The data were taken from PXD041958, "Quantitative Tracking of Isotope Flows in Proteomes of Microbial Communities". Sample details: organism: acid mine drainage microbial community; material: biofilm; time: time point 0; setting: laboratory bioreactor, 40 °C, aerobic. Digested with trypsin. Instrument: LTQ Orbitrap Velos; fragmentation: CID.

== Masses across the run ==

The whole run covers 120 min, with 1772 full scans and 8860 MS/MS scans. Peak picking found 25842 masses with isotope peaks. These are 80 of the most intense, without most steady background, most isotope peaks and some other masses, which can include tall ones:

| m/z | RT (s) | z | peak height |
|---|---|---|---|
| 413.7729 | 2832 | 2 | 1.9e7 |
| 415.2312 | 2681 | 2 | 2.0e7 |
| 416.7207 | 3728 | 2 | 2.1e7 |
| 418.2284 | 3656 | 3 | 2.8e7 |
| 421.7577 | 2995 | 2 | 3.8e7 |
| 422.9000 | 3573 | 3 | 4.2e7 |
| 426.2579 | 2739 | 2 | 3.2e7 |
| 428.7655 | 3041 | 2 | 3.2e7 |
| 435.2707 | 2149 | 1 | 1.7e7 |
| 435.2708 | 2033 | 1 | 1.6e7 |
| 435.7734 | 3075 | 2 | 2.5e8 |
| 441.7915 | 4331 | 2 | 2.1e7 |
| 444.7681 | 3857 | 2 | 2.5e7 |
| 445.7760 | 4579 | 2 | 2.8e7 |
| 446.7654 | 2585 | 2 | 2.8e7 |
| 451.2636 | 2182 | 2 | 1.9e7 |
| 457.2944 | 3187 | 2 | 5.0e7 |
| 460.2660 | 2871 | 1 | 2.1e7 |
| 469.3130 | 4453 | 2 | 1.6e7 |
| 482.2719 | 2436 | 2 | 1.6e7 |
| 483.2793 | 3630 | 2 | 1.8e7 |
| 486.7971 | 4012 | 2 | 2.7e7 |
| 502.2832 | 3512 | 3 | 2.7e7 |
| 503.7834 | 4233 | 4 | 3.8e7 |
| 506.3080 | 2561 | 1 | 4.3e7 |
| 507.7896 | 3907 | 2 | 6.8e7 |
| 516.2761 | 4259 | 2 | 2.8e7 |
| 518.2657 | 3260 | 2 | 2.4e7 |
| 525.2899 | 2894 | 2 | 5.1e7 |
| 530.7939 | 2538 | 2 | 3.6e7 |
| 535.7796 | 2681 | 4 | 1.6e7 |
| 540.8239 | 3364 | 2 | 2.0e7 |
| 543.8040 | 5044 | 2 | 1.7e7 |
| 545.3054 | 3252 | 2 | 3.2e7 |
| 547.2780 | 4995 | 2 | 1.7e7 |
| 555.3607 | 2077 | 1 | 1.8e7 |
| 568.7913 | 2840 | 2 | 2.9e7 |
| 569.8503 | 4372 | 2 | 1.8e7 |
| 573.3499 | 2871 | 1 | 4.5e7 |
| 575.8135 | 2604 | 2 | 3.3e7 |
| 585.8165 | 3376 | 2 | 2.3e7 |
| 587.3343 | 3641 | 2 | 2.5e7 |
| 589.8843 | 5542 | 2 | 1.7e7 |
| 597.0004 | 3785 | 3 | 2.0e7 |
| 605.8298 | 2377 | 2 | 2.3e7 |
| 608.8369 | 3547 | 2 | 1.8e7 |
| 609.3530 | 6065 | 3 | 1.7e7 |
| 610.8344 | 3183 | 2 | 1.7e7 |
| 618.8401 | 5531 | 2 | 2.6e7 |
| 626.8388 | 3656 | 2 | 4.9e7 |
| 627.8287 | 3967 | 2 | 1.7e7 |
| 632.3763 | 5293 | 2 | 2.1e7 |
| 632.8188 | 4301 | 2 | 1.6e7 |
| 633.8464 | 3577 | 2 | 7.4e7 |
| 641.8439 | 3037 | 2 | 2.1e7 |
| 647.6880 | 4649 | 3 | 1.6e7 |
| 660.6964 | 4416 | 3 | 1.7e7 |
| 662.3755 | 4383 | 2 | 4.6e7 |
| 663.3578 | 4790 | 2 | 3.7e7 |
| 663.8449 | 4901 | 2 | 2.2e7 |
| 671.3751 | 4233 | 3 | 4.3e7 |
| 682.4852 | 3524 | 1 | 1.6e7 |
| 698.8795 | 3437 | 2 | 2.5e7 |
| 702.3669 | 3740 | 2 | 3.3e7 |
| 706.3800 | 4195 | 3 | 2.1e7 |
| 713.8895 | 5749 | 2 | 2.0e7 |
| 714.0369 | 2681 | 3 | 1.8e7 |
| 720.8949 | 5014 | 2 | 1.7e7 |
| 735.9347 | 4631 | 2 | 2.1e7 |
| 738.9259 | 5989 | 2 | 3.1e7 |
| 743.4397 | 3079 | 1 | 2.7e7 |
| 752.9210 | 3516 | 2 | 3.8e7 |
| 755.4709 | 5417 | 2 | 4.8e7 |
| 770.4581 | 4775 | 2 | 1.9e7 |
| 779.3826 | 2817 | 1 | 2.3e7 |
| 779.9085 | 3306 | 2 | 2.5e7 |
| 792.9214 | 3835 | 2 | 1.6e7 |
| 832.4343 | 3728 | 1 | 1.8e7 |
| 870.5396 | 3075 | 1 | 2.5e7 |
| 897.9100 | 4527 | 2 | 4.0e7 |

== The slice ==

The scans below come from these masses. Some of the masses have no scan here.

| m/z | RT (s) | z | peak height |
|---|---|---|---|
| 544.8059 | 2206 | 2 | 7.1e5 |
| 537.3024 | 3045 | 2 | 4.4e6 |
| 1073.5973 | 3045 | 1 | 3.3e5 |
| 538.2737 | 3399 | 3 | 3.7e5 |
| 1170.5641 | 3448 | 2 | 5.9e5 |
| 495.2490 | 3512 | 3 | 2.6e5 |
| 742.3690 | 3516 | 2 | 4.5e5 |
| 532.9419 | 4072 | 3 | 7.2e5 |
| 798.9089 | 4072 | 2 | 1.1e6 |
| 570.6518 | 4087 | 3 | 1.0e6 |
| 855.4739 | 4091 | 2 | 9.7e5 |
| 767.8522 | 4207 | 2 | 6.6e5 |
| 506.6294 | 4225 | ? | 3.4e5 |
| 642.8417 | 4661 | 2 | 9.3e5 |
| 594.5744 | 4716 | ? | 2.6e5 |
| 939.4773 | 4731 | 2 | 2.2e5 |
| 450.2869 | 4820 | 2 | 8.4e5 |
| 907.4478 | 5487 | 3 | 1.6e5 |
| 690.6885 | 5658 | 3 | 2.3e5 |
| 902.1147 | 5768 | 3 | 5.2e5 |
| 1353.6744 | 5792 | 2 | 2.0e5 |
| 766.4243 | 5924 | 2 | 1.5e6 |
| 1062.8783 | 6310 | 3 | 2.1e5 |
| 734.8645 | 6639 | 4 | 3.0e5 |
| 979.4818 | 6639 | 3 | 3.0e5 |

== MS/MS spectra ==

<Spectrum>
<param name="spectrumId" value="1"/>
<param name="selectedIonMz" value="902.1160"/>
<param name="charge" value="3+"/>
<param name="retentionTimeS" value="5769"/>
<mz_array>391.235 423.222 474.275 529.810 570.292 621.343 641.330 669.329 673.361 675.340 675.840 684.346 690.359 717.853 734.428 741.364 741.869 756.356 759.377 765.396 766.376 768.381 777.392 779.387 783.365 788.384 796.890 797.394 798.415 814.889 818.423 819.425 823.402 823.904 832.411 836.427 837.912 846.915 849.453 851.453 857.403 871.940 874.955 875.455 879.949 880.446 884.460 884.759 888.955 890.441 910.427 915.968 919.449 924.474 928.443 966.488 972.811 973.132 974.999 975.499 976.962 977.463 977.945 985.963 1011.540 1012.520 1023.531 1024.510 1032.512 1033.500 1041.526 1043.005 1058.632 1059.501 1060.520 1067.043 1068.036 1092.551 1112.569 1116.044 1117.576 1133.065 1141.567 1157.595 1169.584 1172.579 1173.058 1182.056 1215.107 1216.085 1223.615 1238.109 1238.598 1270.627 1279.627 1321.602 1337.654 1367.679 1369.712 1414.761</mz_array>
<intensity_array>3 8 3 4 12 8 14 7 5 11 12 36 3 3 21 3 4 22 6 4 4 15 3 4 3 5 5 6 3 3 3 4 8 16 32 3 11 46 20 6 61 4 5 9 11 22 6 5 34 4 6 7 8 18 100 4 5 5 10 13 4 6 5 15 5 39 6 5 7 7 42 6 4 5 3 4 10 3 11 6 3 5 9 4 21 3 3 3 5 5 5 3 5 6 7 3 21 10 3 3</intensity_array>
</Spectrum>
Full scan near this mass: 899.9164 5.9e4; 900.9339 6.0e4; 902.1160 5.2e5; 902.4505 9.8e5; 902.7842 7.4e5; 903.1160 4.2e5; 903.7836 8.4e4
Candidate sequences:
  TKIMFLN(deam)YPNNPTGALATDAFFEK, 0.99
Annotation: y3 +FEK = 423.222, y4 +F = 570.292, y5 +A = 641.330, y6 +D = 756.356, y7 +T = 857.403, y8 +A = 928.443, y9 +L = 1041.526, y10 +A = 1112.569, y11 +G = 1169.584, y12 +T = 1270.627, y13 +P = 1367.679, y13(2+) = 684.346, y14(2+) +N = 741.364, y16(2+) +PN = 846.915, y18(2+) +N(deam)Y = 985.963, y20(2+) +FL = 1116.044, y22(2+) +IM = 1238.109, b4 = 474.275, b5 +F = 621.343, b6 +L = 734.428, b7 +N(deam) = 849.453, b8 +Y = 1012.520, b10 +PN = 1223.615, b11 +N = 1337.654, b11(2+) = 669.329, b12(2+) +P = 717.853, b13(2+) +T = 768.381, b14(2+) +G = 796.890, b15(2+) +A = 832.411, b16(2+) +L = 888.955, b17(2+) +A = 924.474, b18(2+) +T = 974.999, b19(2+) +D = 1032.512, b20(2+) +A = 1068.036, b21(2+) +F = 1141.567, b22(2+) +F = 1215.107, b23(2+) +E = 1279.627, y8-18 = 910.427, y9-17 = 1024.510, y13-18(2+) = 675.340, y13-17(2+) = 675.840, y16-18(2+) = 837.912, y17-18(2+) = 919.449, y18-18(2+) = 976.962, y19-18(2+) = 1033.500, y21-17(2+) = 1173.058, b9-17 = 1092.551, b13-18(2+) = 759.377, b14-17(2+) = 788.384, b15-18(2+) = 823.402, b15-17(2+) = 823.904, b16-18(2+) = 879.949, b16-17(2+) = 880.446, b17-17(2+) = 915.968, b18-17(2+) = 966.488, b20-17(2+) = 1059.501, y14(2+)+i = 741.869, b14(2+)+i = 797.394, b18(2+)+i = 975.499, y18-18(2+)+i = 977.463

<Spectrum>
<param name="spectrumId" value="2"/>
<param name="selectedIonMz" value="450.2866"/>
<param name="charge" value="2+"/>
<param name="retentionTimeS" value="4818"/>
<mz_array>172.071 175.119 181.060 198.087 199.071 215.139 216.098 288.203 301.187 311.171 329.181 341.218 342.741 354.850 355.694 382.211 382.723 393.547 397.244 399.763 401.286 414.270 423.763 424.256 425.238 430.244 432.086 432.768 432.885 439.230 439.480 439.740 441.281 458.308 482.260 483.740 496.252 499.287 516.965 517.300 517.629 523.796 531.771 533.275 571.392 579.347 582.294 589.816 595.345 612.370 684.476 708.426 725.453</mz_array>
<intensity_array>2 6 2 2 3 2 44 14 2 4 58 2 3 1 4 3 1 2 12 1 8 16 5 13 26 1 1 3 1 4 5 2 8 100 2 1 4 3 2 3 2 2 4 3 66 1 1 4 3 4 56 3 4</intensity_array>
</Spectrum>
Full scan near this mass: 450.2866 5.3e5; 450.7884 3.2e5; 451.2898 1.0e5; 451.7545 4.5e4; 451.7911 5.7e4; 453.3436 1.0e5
Candidate sequences:
  TNLLGLIR, 0.99
Annotation: y1 +R = 175.119, y2 +I = 288.203, y3 +L = 401.286, y4 +G = 458.308, y5 +L = 571.392, y6 +L = 684.476, y6(2+) = 342.741, y7(2+) +N = 399.763, b2 +TN = 216.098, b3 +L = 329.181, b5 +LG = 499.287, b6 +L = 612.370, b7 +I = 725.453, b2-18 = 198.087, b2-17 = 199.071, b3-18 = 311.171, b4-18 = 424.256, b4-17 = 425.238, b5-17 = 482.260, b6-17 = 595.345, b7-17 = 708.426, a3 = 301.187, precursor-18(2+) = 441.281, internal-NLL = 341.218

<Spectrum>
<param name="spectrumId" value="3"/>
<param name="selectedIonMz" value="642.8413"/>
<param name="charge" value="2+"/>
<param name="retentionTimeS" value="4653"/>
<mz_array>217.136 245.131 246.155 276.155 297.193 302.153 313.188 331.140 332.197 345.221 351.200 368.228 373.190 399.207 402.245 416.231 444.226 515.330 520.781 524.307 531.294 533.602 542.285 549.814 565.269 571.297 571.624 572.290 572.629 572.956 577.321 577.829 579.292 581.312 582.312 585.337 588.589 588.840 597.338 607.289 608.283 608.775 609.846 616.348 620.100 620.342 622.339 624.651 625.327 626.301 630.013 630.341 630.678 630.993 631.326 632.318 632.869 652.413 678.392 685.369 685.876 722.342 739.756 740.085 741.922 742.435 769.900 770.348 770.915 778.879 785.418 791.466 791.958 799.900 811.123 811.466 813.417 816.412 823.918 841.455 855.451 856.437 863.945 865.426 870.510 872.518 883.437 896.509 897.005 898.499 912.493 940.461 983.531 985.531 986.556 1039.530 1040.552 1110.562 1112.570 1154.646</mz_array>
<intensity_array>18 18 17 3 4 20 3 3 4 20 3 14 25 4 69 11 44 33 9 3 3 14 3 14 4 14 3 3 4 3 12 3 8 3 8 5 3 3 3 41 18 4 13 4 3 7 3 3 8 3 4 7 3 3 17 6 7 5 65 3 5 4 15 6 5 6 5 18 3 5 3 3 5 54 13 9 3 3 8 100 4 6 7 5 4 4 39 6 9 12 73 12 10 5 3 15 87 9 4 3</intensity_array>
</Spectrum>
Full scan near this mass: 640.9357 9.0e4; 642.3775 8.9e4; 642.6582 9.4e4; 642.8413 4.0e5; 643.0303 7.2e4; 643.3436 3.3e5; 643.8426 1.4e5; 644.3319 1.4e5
Candidate sequences:
  MLGAAYYLGVAR, 0.99
Annotation: y2 +AR = 246.155, y3 +V = 345.221, y4 +G = 402.245, y5 +L = 515.330, y6 +Y = 678.392, y7 +Y = 841.455, y8 +A = 912.493, y9 +A = 983.531, y10 +G = 1040.552, y10(2+) = 520.781, y11(2+) +L = 577.321, b2 +ML = 245.131, b3 +G = 302.153, b4 +A = 373.190, b5 +A = 444.226, b6 +Y = 607.289, b7 +Y = 770.348, b8 +L = 883.437, b9 +G = 940.461, b10 +V = 1039.530, b11 +A = 1110.562, b8-18 = 865.426, a2 = 217.136, a5 = 416.231, a6 = 579.292, internal-LGAA = 313.188

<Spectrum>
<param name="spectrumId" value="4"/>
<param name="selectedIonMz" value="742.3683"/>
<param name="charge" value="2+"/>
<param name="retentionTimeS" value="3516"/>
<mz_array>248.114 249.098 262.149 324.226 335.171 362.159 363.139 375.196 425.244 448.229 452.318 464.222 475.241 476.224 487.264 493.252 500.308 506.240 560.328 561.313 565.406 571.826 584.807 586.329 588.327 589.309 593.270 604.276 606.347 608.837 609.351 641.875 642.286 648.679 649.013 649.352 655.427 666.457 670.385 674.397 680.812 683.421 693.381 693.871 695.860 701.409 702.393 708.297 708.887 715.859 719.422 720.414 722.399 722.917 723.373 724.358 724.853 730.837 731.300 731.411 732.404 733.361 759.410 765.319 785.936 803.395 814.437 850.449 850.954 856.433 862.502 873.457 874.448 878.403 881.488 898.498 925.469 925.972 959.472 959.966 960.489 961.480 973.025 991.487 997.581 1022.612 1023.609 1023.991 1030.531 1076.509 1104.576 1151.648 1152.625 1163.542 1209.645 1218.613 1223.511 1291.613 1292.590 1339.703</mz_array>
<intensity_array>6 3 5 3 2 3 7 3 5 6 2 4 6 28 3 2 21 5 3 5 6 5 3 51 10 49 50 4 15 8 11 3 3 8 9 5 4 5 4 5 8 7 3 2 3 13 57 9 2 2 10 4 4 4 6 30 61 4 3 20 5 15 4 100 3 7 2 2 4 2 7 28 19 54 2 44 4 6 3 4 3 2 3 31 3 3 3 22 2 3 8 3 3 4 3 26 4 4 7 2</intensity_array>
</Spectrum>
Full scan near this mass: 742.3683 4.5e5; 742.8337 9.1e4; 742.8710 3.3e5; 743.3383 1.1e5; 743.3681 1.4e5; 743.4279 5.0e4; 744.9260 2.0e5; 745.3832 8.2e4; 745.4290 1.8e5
Candidate sequences:
  QHNLLIGDSMAER, 0.99
Annotation: y3 +AER = 375.196, y4 +M = 506.240, y5 +S = 593.270, y6 +D = 708.297, y7 +G = 765.319, y8 +I = 878.403, y9 +L = 991.487, y10 +L = 1104.576, y11 +N = 1218.613, b4 = 493.252, b6 +LI = 719.422, b2-18 = 248.114, b2-17 = 249.098, b3-18 = 362.159, b3-17 = 363.139, b4-18 = 475.241, b4-17 = 476.224, b5-18 = 588.327, b5-17 = 589.309, b6-18 = 701.409, b6-17 = 702.393, b7-17 = 759.410, b8-18 = 873.457, b8-17 = 874.448, b9-18 = 960.489, b9-17 = 961.480, b11-17 = 1163.542, b12-18 = 1291.613, b12-17 = 1292.590, precursor-18(2+) = 733.361

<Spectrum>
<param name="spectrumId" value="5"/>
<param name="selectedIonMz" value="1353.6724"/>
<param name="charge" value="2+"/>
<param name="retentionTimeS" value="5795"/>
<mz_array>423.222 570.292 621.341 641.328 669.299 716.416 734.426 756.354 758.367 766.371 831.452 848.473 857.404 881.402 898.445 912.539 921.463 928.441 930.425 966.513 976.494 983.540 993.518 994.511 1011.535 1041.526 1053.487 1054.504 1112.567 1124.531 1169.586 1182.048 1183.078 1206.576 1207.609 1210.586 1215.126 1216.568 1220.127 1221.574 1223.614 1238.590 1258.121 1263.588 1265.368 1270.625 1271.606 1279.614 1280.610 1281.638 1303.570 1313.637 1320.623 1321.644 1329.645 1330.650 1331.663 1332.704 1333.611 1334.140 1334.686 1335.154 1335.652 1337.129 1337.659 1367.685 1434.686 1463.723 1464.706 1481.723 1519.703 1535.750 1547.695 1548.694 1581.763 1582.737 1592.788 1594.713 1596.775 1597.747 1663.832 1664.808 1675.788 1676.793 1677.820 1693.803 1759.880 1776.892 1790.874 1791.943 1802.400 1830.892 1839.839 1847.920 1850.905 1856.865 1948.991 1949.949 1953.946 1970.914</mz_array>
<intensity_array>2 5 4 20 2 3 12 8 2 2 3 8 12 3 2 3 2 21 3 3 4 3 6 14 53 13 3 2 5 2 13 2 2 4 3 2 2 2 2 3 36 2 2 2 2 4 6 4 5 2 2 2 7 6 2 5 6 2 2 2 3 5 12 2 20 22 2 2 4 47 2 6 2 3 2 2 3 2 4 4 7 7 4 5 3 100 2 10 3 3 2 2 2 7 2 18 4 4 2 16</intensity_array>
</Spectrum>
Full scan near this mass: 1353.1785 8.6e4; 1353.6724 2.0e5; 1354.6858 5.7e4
Candidate sequences:
  TKIMFLNYPN(deam)NPTGALATDAFFEK at M+2, 0.90
Annotation: y3 +FEK = 423.222, y4 +F = 570.292, y5 +A = 641.328, y6 +D = 756.354, y7 +T = 857.404, y8 +A = 928.441, y9 +L = 1041.526, y10 +A = 1112.567, y11 +G = 1169.586, y12 +T = 1270.625, y13 +P = 1367.685, y14 +N = 1481.723, y15 +N(deam) = 1596.775, y16 +P = 1693.803, y17 +Y = 1856.865, y18 +N = 1970.914, b5 = 621.341, b6 +L = 734.426, b7 +N = 848.473, b8 +Y = 1011.535, b10 +PN(deam) = 1223.614, b11 +N = 1337.659, b12 +P = 1434.686, b13 +T = 1535.750, b14 +G = 1592.788, b15 +A = 1663.832, b16 +L = 1776.892, b17 +A = 1847.920, b18 +T = 1948.991, b23(2+) = 1279.614, y14-18 = 1463.723, y14-17 = 1464.706, y16-18 = 1675.788, y16-17 = 1676.793, y17-17 = 1839.839, b6-18 = 716.416, b7-17 = 831.452, b8-18 = 993.518, b8-17 = 994.511, b10-17 = 1206.576, b11-17 = 1320.623, b16-17 = 1759.880, b17-17 = 1830.892, a8 = 983.540

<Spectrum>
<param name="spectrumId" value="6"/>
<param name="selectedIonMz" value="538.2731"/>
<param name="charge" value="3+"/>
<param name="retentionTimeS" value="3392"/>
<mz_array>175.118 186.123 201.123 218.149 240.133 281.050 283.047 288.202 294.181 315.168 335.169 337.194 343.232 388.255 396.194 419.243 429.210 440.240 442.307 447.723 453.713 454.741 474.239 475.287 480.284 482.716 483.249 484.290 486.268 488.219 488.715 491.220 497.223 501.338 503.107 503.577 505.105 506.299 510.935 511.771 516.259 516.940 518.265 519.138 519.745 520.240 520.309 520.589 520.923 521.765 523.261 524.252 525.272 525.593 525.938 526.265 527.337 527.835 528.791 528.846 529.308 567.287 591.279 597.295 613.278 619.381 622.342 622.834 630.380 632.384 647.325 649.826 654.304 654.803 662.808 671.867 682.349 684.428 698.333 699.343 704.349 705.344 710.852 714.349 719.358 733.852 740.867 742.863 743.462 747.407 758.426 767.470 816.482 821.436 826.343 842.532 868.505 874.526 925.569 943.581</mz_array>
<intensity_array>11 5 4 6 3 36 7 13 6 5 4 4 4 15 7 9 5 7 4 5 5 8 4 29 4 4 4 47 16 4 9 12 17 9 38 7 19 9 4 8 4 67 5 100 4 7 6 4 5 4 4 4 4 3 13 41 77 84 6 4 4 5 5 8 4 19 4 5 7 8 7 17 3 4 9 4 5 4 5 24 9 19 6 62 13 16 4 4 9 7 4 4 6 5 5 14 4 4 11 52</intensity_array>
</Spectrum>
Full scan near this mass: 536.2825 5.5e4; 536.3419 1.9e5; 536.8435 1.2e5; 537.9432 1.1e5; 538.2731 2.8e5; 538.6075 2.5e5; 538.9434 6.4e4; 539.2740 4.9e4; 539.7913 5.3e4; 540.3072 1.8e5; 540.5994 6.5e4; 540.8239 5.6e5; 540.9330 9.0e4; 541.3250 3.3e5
Candidate sequences:
  GKQ(deam)FEKM(ox)DMLGLAK, 0.99
Annotation: y2 +AK = 218.149, y4 +GL = 388.255, y5 +L = 501.338, y6 +M = 632.384, y7 +D = 747.407, y8(2+) +M(ox) = 447.723, y9(2+) +K = 511.771, y11(2+) +FE = 649.826, y12(2+) +Q(deam) = 714.349, b2 +GK = 186.123, b3 +Q(deam) = 315.168, b5 +FE = 591.279, b8(2+) +KM(ox)D = 491.220, b10(2+) +ML = 613.278, b12(2+) +GL = 698.333, b13(2+) +A = 733.852, y2-17 = 201.123, y10-18(2+) = 567.287, y12-64(2+) = 682.349, y12-18(2+) = 705.344, precursor-64(3+) = 516.940

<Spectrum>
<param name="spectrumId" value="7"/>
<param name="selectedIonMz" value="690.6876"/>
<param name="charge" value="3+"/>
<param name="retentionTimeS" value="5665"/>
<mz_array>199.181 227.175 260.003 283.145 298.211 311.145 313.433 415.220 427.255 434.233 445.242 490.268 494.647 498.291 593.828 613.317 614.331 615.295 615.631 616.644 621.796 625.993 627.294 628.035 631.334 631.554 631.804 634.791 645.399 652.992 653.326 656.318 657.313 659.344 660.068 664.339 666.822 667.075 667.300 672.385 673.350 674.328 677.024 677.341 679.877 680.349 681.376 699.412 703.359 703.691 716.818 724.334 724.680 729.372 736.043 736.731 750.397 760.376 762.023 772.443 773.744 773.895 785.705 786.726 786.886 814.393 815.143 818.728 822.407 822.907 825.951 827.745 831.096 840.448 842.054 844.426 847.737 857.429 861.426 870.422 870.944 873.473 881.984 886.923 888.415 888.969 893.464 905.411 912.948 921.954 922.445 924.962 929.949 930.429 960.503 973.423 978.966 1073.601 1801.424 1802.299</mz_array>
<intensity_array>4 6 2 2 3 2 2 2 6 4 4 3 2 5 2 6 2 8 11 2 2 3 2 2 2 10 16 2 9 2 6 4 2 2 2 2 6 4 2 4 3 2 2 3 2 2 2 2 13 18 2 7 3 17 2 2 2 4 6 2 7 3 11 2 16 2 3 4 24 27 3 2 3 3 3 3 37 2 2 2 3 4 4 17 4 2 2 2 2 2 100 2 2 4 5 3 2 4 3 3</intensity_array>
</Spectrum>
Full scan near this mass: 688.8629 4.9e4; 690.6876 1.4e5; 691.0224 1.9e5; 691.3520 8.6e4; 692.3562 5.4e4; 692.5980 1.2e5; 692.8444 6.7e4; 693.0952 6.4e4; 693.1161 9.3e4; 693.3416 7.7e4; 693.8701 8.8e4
Candidate sequences:
  LLAEADPSAIVMHCLPAYR, 0.90
Annotation: y13(2+) = 729.372, y14(2+) +D = 786.886, y15(2+) +A = 822.407, y16(2+) +E = 886.923, y17(2+) +A = 922.445, y17(3+) = 615.295, y18(3+) +L = 652.992, b2 +LL = 227.175, b3 +A = 298.211, b4 +E = 427.255, b5 +A = 498.291, b6 +D = 613.317, b15-18(2+) = 773.895, a2 = 199.181, internal-LPAY = 445.242, y17(3+)+i = 615.631, y15(2+)+i = 822.907

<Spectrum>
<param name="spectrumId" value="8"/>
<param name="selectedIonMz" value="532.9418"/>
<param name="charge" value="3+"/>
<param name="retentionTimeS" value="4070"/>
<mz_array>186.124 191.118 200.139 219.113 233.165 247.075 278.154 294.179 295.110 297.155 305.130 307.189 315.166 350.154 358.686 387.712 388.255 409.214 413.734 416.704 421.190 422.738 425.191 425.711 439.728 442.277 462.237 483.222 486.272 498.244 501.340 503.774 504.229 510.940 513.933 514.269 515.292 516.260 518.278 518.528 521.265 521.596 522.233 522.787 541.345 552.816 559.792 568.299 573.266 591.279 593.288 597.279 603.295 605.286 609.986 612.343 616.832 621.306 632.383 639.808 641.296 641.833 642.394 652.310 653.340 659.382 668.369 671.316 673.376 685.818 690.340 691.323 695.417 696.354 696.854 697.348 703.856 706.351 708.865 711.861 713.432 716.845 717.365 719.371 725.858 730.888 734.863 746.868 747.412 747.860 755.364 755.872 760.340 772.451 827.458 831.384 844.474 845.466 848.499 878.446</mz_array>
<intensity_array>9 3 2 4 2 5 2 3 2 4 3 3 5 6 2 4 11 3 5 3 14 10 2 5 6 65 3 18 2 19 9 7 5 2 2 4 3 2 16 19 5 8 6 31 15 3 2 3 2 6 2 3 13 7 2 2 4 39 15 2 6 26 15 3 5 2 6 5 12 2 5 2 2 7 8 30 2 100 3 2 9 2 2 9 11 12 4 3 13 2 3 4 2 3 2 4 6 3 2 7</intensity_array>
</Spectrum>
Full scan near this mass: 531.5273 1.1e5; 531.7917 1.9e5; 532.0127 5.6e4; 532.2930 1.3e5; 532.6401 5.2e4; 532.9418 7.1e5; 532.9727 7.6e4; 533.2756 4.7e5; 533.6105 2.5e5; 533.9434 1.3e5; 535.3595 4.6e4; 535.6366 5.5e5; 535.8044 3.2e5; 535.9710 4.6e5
Compared with scan 6, this peptide measures about 15.99 Da lighter. Recurring here: that scan's b2, b3, b5, y4, y5, y6 and y7. Moved by the same mass, divided by the ion's charge: scan 6's b8(2+) to 483.222, b10(2+) to 605.286, b12(2+) to 690.340, b13(2+) to 725.858, y8(2+) to 439.728.
Candidate sequences:
  GKQ(deam)FEKMDMLGLAK, 0.99
Annotation: y4 = 388.255, y5 +L = 501.340, y6 +M = 632.383, y7 +D = 747.412, y8 +M = 878.446, y8(2+) = 439.728, y9(2+) +K = 503.774, y10(2+) +E = 568.299, y11(2+) +F = 641.833, y12(2+) +Q(deam) = 706.351, y13(3+) +K = 513.933, b2 +GK = 186.124, b3 +Q(deam) = 315.166, b4 +F = 462.237, b5 +E = 591.279, b6 +K = 719.371, b7(2+) +M = 425.711, b8(2+) +D = 483.222, b10(2+) +ML = 605.286, b12(2+) +GL = 690.340, b13(2+) +A = 725.858, y2-18 = 200.139, y12-18(2+) = 697.348, b3-18 = 297.155, b5-18 = 573.266, b7-18(2+) = 416.704, b13-18(2+) = 716.845

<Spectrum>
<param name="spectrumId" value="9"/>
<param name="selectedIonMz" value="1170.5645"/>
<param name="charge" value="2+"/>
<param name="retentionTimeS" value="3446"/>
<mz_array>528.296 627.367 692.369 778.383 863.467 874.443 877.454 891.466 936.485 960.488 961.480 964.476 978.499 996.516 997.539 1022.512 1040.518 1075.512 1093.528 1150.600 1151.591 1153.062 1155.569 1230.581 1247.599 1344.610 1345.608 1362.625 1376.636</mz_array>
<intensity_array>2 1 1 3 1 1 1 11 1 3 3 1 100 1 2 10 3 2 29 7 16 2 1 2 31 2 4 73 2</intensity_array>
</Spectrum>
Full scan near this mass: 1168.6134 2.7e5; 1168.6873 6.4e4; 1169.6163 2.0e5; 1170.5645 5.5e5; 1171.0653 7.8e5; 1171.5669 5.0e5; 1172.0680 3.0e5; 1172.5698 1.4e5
Candidate sequences:
  LSSGYRVNSPADDPAGYSISQR, 0.60
Annotation: y9 = 978.499, y10 +D = 1093.528, y13 +PAD = 1376.636, b8 = 877.454, b9 +S = 964.476, b12 +PAD = 1247.599, b13 +D = 1362.625, y9-18 = 960.488, y9-17 = 961.480, y10-18 = 1075.512, b12-17 = 1230.581, b13-18 = 1344.610, b13-17 = 1345.608, a9 = 936.485

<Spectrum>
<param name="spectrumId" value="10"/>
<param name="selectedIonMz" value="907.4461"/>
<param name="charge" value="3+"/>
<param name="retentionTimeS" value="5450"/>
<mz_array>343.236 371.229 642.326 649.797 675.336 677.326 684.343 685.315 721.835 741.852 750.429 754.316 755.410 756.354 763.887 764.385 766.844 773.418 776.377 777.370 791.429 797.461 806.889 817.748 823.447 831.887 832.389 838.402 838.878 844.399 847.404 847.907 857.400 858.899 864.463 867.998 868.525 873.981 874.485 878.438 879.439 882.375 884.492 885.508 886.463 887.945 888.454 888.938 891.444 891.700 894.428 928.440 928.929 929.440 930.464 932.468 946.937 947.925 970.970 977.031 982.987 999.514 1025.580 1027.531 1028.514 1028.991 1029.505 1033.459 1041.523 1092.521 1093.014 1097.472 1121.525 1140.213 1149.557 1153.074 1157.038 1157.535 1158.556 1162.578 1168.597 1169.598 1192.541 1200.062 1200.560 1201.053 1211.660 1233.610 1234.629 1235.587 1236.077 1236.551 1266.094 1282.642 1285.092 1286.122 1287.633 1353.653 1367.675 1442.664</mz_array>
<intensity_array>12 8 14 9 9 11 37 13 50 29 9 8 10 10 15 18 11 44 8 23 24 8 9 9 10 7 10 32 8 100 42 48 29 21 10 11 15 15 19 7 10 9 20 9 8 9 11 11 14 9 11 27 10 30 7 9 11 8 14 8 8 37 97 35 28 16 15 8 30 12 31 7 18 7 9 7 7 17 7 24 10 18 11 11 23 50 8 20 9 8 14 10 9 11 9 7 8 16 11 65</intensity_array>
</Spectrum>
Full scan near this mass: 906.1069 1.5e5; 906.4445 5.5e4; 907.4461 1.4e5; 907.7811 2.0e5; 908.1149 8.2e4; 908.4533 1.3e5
Relative to scan 1, the neutral mass is about 15.99 Da heavier. Recurring here: scan 1's y6, y7, y8, y9, y11, y13 and y13(2+). Shifted by that mass, divided by the ion's charge: that scan's b6 to 750.429, b11 to 1353.653, b11(2+) to 677.326, b13(2+) to 776.377, b17(2+) to 932.468.
Candidate sequences:
  TKIM(ox)FLNYPNN(deam)PTGALATDAFFEK, 0.70
  TKIM(ox)FLNYPN(deam)NPTGALATDAFFEK, 0.25
Positional isomers that this scan does not fully resolve.
Annotation under the best match: y6 = 756.354, y7 +T = 857.400, y8 +A = 928.440, y9 +L = 1041.523, y11 +GA = 1169.598, y13 +PT = 1367.675, y13(2+) = 684.343, y14(2+) +N(deam) = 741.852, y16(2+) +PN = 847.404, y17(2+) +Y = 928.929, b3 +TKI = 343.236, b6 +M(ox)FL = 750.429, b7 +N = 864.463, b8 +Y = 1027.531, b11 +PNN(deam) = 1353.653, b11(2+) = 677.326, b13(2+) +PT = 776.377, b17(2+) = 932.468, b18(2+) +T = 982.987, b21(2+) +DAF = 1149.557, b23(2+) +FE = 1287.633, y13-18(2+) = 675.336, y16-18(2+) = 838.402, y16-17(2+) = 838.878, b15-17(2+) = 831.887, b16-18(2+) = 887.945, b15-17(2+)+i = 832.389, y16(2+)+i = 847.907, b16-18(2+)+i = 888.454, y8+i = 929.440

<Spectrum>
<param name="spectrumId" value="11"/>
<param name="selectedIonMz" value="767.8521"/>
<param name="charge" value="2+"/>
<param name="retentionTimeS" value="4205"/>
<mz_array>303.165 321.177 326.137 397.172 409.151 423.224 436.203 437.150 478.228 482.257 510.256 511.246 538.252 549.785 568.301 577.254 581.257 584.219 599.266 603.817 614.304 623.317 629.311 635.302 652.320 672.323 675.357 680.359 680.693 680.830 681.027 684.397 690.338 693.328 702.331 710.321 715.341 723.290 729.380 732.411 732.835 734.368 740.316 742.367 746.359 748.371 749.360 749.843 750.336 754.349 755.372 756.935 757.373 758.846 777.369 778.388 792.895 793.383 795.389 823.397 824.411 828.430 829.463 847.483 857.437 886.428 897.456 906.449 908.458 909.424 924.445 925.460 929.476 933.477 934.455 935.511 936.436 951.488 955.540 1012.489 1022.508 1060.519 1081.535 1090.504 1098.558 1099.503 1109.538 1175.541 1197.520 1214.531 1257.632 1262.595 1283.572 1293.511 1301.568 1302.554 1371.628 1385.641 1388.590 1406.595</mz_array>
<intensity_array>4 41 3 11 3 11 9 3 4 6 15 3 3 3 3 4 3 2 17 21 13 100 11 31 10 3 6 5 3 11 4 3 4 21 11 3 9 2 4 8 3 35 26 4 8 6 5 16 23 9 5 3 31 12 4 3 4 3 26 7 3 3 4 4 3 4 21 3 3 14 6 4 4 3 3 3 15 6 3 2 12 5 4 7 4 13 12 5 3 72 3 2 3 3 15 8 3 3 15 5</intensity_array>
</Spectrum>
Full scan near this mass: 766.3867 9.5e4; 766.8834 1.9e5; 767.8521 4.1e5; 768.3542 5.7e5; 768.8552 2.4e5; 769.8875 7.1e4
Candidate sequences:
  ACDFFRPVYDSSK, 0.99
Annotation: y3 +SSK = 321.177, y4 +D = 436.203, y5 +Y = 599.266, y7 +PV = 795.389, y8 +R = 951.488, y9 +F = 1098.558, y9(2+) = 549.785, y10(2+) +F = 623.317, y11(2+) +D = 680.830, b4 = 437.150, b5 +F = 584.219, b6 +R = 740.316, b8 +PV = 936.436, b9 +Y = 1099.503, b10 +D = 1214.531, b11 +S = 1301.568, b12 +S = 1388.590, y3-18 = 303.165, y5-18 = 581.257, y8-18 = 933.477, y8-17 = 934.455, y9-17 = 1081.535, y11-17(2+) = 672.323, b6-17 = 723.290, a4 = 409.151, precursor-18(2+) = 758.846

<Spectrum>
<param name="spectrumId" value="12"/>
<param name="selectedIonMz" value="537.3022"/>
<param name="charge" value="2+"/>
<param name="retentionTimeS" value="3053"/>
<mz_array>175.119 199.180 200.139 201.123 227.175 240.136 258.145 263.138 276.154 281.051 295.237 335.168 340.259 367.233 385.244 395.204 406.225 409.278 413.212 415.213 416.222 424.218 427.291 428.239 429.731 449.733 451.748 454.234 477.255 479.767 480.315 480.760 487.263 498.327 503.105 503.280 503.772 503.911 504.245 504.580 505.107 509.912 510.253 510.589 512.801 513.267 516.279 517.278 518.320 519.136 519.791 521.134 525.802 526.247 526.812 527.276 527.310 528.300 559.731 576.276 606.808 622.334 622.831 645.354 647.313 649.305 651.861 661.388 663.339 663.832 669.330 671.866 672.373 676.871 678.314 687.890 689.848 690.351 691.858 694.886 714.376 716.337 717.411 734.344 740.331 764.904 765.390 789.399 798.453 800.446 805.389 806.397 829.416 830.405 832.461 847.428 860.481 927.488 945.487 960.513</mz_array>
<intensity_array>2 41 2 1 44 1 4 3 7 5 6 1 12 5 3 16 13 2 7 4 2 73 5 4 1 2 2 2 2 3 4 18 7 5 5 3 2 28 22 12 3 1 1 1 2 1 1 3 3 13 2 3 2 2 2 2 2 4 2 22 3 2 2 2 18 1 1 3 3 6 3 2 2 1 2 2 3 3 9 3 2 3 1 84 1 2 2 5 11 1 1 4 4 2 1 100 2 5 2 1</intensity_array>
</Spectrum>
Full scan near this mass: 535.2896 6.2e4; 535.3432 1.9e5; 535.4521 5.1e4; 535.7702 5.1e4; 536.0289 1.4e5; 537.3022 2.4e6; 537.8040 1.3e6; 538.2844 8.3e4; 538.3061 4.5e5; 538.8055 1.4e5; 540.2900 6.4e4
Candidate sequences:
  LLISAYHEK, 0.99
Annotation: y2 +EK = 276.154, y3 +H = 413.212, y4 +Y = 576.276, y5 +A = 647.313, y6 +S = 734.344, y7 +I = 847.428, y7(2+) = 424.218, y8 +L = 960.513, y8(2+) = 480.760, b2 +LL = 227.175, b3 +I = 340.259, b4 +S = 427.291, b5 +A = 498.327, b6 +Y = 661.388, b7 +H = 798.453, b8 +E = 927.488, y2-18 = 258.145, y3-18 = 395.204, y6-18 = 716.337, y7-18 = 829.416, y7-17 = 830.405, y7-18(2+) = 415.213, b4-18 = 409.278, b5-18 = 480.315, a2 = 199.180, precursor-18(2+) = 528.300, internal-IS = 201.123, internal-LISA = 385.244

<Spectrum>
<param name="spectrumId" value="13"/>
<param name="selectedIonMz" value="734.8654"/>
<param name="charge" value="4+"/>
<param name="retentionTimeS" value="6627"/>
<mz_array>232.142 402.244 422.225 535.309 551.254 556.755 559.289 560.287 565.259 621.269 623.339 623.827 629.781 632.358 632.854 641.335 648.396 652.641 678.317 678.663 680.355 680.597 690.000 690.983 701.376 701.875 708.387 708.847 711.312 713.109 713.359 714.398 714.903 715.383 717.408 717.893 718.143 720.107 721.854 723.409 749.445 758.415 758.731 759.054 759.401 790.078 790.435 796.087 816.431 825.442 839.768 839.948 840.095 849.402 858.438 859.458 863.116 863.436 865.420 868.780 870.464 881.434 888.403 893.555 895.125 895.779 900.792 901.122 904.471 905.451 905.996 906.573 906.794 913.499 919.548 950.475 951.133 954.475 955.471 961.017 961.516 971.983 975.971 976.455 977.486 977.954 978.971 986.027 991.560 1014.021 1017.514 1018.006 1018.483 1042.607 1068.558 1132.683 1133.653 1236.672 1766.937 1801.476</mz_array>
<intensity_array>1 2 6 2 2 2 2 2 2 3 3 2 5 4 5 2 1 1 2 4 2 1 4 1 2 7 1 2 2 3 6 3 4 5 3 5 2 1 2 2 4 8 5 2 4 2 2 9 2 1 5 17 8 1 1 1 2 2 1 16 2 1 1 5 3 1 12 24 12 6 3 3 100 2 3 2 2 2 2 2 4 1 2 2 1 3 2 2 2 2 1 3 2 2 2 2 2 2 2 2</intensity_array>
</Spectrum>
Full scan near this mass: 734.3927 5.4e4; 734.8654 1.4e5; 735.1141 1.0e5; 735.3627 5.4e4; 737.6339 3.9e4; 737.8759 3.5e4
Candidate sequences:
  SMNSMLHTNIEYIEDEIVSLNIKDK, 0.90
Annotation: y12(2+) = 701.875, y13(2+) +I = 758.415, y14(2+) +Y = 839.948, y15(2+) +E = 904.471, y16(2+) +I = 961.017, y18(2+) +TN = 1068.558, y20(3+) +LH = 796.087, y21(3+) +M = 839.768, y22(3+) +S = 868.780, y23(3+) +N = 906.794, y24(3+) +M = 950.475, y24(4+) = 713.109, b10(2+) = 565.259, b11(2+) +E = 629.781, b12(2+) +Y = 711.312, b11-17(2+) = 621.269, y24(4+)+i = 713.359, y21(3+)+i = 840.095, y16(2+)+i = 961.516

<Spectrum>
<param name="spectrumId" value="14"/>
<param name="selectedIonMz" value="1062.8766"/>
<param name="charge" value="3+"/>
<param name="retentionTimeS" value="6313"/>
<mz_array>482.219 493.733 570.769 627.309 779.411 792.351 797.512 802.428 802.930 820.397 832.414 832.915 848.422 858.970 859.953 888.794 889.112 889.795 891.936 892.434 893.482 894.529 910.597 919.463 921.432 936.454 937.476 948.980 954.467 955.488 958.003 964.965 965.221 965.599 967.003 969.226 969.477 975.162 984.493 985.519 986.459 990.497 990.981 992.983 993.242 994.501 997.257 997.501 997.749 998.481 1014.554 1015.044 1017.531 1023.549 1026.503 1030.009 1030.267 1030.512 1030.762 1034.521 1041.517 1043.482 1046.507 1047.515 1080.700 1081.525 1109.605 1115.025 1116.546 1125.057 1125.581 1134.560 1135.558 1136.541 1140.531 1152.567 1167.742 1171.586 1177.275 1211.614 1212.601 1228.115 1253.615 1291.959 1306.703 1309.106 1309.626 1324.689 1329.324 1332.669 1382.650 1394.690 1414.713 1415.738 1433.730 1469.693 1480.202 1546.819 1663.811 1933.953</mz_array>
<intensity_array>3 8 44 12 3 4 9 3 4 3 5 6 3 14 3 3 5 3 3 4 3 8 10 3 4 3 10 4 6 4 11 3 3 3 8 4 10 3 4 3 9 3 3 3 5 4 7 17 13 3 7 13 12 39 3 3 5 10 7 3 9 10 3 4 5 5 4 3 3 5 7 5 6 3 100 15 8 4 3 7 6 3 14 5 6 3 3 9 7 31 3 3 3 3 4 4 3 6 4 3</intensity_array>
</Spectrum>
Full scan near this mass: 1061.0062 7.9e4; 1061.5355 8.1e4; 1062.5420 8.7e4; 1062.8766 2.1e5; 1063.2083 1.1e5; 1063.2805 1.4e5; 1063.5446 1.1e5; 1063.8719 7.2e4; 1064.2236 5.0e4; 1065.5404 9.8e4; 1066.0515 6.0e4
Candidate sequences:
  IFVFSNASAGSAPALLGLSELPGPPPEDFER at M+1, 0.90
Annotation: y6 = 792.351, y8 +PP = 986.459, y8(2+) = 493.733, y9 +G = 1043.482, y10 +P = 1140.531, y10(2+) = 570.769, y11 +L = 1253.615, y11(2+) = 627.309, y12 +E = 1382.650, y13 +S = 1469.693, y15(2+) +GL = 820.397, y19(2+) = 1017.531, y22(2+) +GSA = 1125.057, b7 = 779.411, b9 +SA = 937.476, b10 +G = 994.501, b11 +S = 1081.525, b12 +A = 1152.567, b15 +PAL = 1433.730, b16 +L = 1546.819, y22-17(2+) = 1116.546, b8-18 = 848.422, b9-18 = 919.463, b12-18 = 1134.560, b12-17 = 1135.558, b15-18 = 1415.738

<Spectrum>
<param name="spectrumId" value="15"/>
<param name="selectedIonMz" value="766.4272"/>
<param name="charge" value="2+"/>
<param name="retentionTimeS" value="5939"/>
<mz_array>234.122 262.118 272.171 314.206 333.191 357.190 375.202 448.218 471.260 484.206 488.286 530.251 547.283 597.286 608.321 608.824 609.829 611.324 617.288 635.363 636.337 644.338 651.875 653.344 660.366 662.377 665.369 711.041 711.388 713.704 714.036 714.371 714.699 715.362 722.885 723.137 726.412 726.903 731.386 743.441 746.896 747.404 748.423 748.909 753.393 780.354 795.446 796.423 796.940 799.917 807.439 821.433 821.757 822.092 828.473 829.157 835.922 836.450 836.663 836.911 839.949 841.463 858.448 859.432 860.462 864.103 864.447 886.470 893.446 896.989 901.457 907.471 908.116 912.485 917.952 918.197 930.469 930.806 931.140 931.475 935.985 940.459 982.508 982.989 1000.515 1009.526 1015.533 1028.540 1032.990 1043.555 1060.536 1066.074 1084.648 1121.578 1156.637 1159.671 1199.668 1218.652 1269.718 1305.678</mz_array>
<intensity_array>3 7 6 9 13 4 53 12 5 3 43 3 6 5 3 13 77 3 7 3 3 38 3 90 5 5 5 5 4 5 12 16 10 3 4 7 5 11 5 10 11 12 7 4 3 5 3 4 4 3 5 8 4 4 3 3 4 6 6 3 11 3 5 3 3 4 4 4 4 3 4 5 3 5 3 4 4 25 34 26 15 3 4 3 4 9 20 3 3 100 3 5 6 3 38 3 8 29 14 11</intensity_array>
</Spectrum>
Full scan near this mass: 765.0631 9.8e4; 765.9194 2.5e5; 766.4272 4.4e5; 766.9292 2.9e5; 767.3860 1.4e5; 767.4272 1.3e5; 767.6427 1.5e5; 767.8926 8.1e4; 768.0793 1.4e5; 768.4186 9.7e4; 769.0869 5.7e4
Candidate sequences:
  LLSPGGSLFIVDWK, 0.50
  LLSPGGSLFLVDWK, 0.50
These differ only by I and L, which have the same mass.
Annotation under the best match: y2 +WK = 333.191, y3 +D = 448.218, y4 +V = 547.283, y5 +I = 660.366, y6 +F = 807.439, y11 = 1218.652, y11(2+) = 609.829, y12 +S = 1305.678, y12(2+) = 653.344, b3 +LLS = 314.206, b11 = 1084.648, b12 +D = 1199.668, y4-17 = 530.251, y12-18(2+) = 644.338

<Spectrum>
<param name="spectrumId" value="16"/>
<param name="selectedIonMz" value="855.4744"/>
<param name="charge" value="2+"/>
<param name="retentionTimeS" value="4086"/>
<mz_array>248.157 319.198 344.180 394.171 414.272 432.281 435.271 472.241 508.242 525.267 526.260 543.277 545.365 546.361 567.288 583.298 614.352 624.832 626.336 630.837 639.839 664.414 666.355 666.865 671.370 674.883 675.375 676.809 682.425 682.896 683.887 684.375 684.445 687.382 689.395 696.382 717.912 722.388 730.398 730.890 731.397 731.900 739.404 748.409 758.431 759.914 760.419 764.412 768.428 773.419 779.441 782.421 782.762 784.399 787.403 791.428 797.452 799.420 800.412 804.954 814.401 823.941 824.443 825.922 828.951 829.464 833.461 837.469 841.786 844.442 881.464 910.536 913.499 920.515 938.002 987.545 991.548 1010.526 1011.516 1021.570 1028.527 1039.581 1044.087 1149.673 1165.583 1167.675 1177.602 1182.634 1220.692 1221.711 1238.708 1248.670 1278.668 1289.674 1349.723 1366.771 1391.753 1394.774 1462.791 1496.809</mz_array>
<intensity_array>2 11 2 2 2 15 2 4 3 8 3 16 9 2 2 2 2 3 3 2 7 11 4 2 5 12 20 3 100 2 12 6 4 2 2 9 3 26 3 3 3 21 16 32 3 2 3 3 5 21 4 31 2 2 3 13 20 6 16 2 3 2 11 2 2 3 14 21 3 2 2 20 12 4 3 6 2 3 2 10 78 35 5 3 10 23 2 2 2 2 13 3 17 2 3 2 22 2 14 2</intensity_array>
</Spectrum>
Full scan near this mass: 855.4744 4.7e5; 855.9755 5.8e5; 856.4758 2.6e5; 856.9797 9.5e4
Candidate sequences:
  TIEQAKELDHLLATK, 0.99
Annotation: y2 +TK = 248.157, y3 +A = 319.198, y4 +L = 432.281, y5 +L = 545.365, y6 +H = 682.425, y7 +D = 797.452, y8 +L = 910.536, y9 +E = 1039.581, y10 +K = 1167.675, y11 +A = 1238.708, y12 +Q = 1366.771, y12(2+) = 683.887, y13(2+) +E = 748.409, y14(2+) +I = 804.954, b3 +TIE = 344.180, b4 +Q = 472.241, b5 +A = 543.277, b6 +K = 671.370, b7 +E = 800.412, b8 +L = 913.499, b9 +D = 1028.527, b10 +H = 1165.583, b10(2+) = 583.298, b11 +L = 1278.668, b11(2+) = 639.839, b12 +L = 1391.753, b12(2+) = 696.382, b13 +A = 1462.791, b13(2+) = 731.900, b14(2+) +T = 782.421, y4-18 = 414.272, y6-18 = 664.414, y7-18 = 779.441, y9-18 = 1021.570, y10-18 = 1149.673, y11-18 = 1220.692, y12-18(2+) = 674.883, y12-17(2+) = 675.375, y13-18(2+) = 739.404, b5-18 = 525.267, b11-18(2+) = 630.837, b12-18(2+) = 687.382, b14-18(2+) = 773.419, internal-HLLA = 435.271

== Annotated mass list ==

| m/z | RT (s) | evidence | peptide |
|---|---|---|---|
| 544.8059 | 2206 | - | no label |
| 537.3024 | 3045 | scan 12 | LLISAYHEK |
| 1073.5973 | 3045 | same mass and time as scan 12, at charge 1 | LLISAYHEK |
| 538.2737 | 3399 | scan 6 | GKQ(deam)FEKM(ox)DMLGLAK |
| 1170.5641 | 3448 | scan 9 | LSSGYRVNSPADDPAGYSISQR (uncertain) |
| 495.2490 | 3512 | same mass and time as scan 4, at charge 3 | QHNLLIGDSMAER |
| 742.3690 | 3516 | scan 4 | QHNLLIGDSMAER |
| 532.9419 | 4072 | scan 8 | GKQ(deam)FEKMDMLGLAK |
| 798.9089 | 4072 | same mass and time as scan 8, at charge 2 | GKQ(deam)FEKMDMLGLAK |
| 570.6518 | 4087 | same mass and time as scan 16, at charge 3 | TIEQAKELDHLLATK |
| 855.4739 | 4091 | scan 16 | TIEQAKELDHLLATK |
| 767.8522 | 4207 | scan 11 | ACDFFRPVYDSSK |
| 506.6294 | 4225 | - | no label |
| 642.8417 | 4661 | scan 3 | MLGAAYYLGVAR |
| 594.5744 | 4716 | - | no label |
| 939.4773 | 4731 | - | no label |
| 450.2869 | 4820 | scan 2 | TNLLGLIR |
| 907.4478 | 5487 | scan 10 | TKIM(ox)FLNYPNN(deam)PTGALATDAFFEK (site uncertain) |
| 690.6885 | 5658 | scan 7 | LLAEADPSAIVMHCLPAYR |
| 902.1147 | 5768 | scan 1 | TKIMFLN(deam)YPNNPTGALATDAFFEK |
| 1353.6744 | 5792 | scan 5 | TKIMFLNYPN(deam)NPTGALATDAFFEK at M+2 |
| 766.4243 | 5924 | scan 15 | LLSPGGSLFIVDWK (I or L uncertain) |
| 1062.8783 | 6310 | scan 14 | IFVFSNASAGSAPALLGLSELPGPPPEDFER at M+1 |
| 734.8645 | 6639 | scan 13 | SMNSMLHTNIEYIEDEIVSLNIKDK |
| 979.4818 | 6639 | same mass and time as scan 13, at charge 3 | SMNSMLHTNIEYIEDEIVSLNIKDK |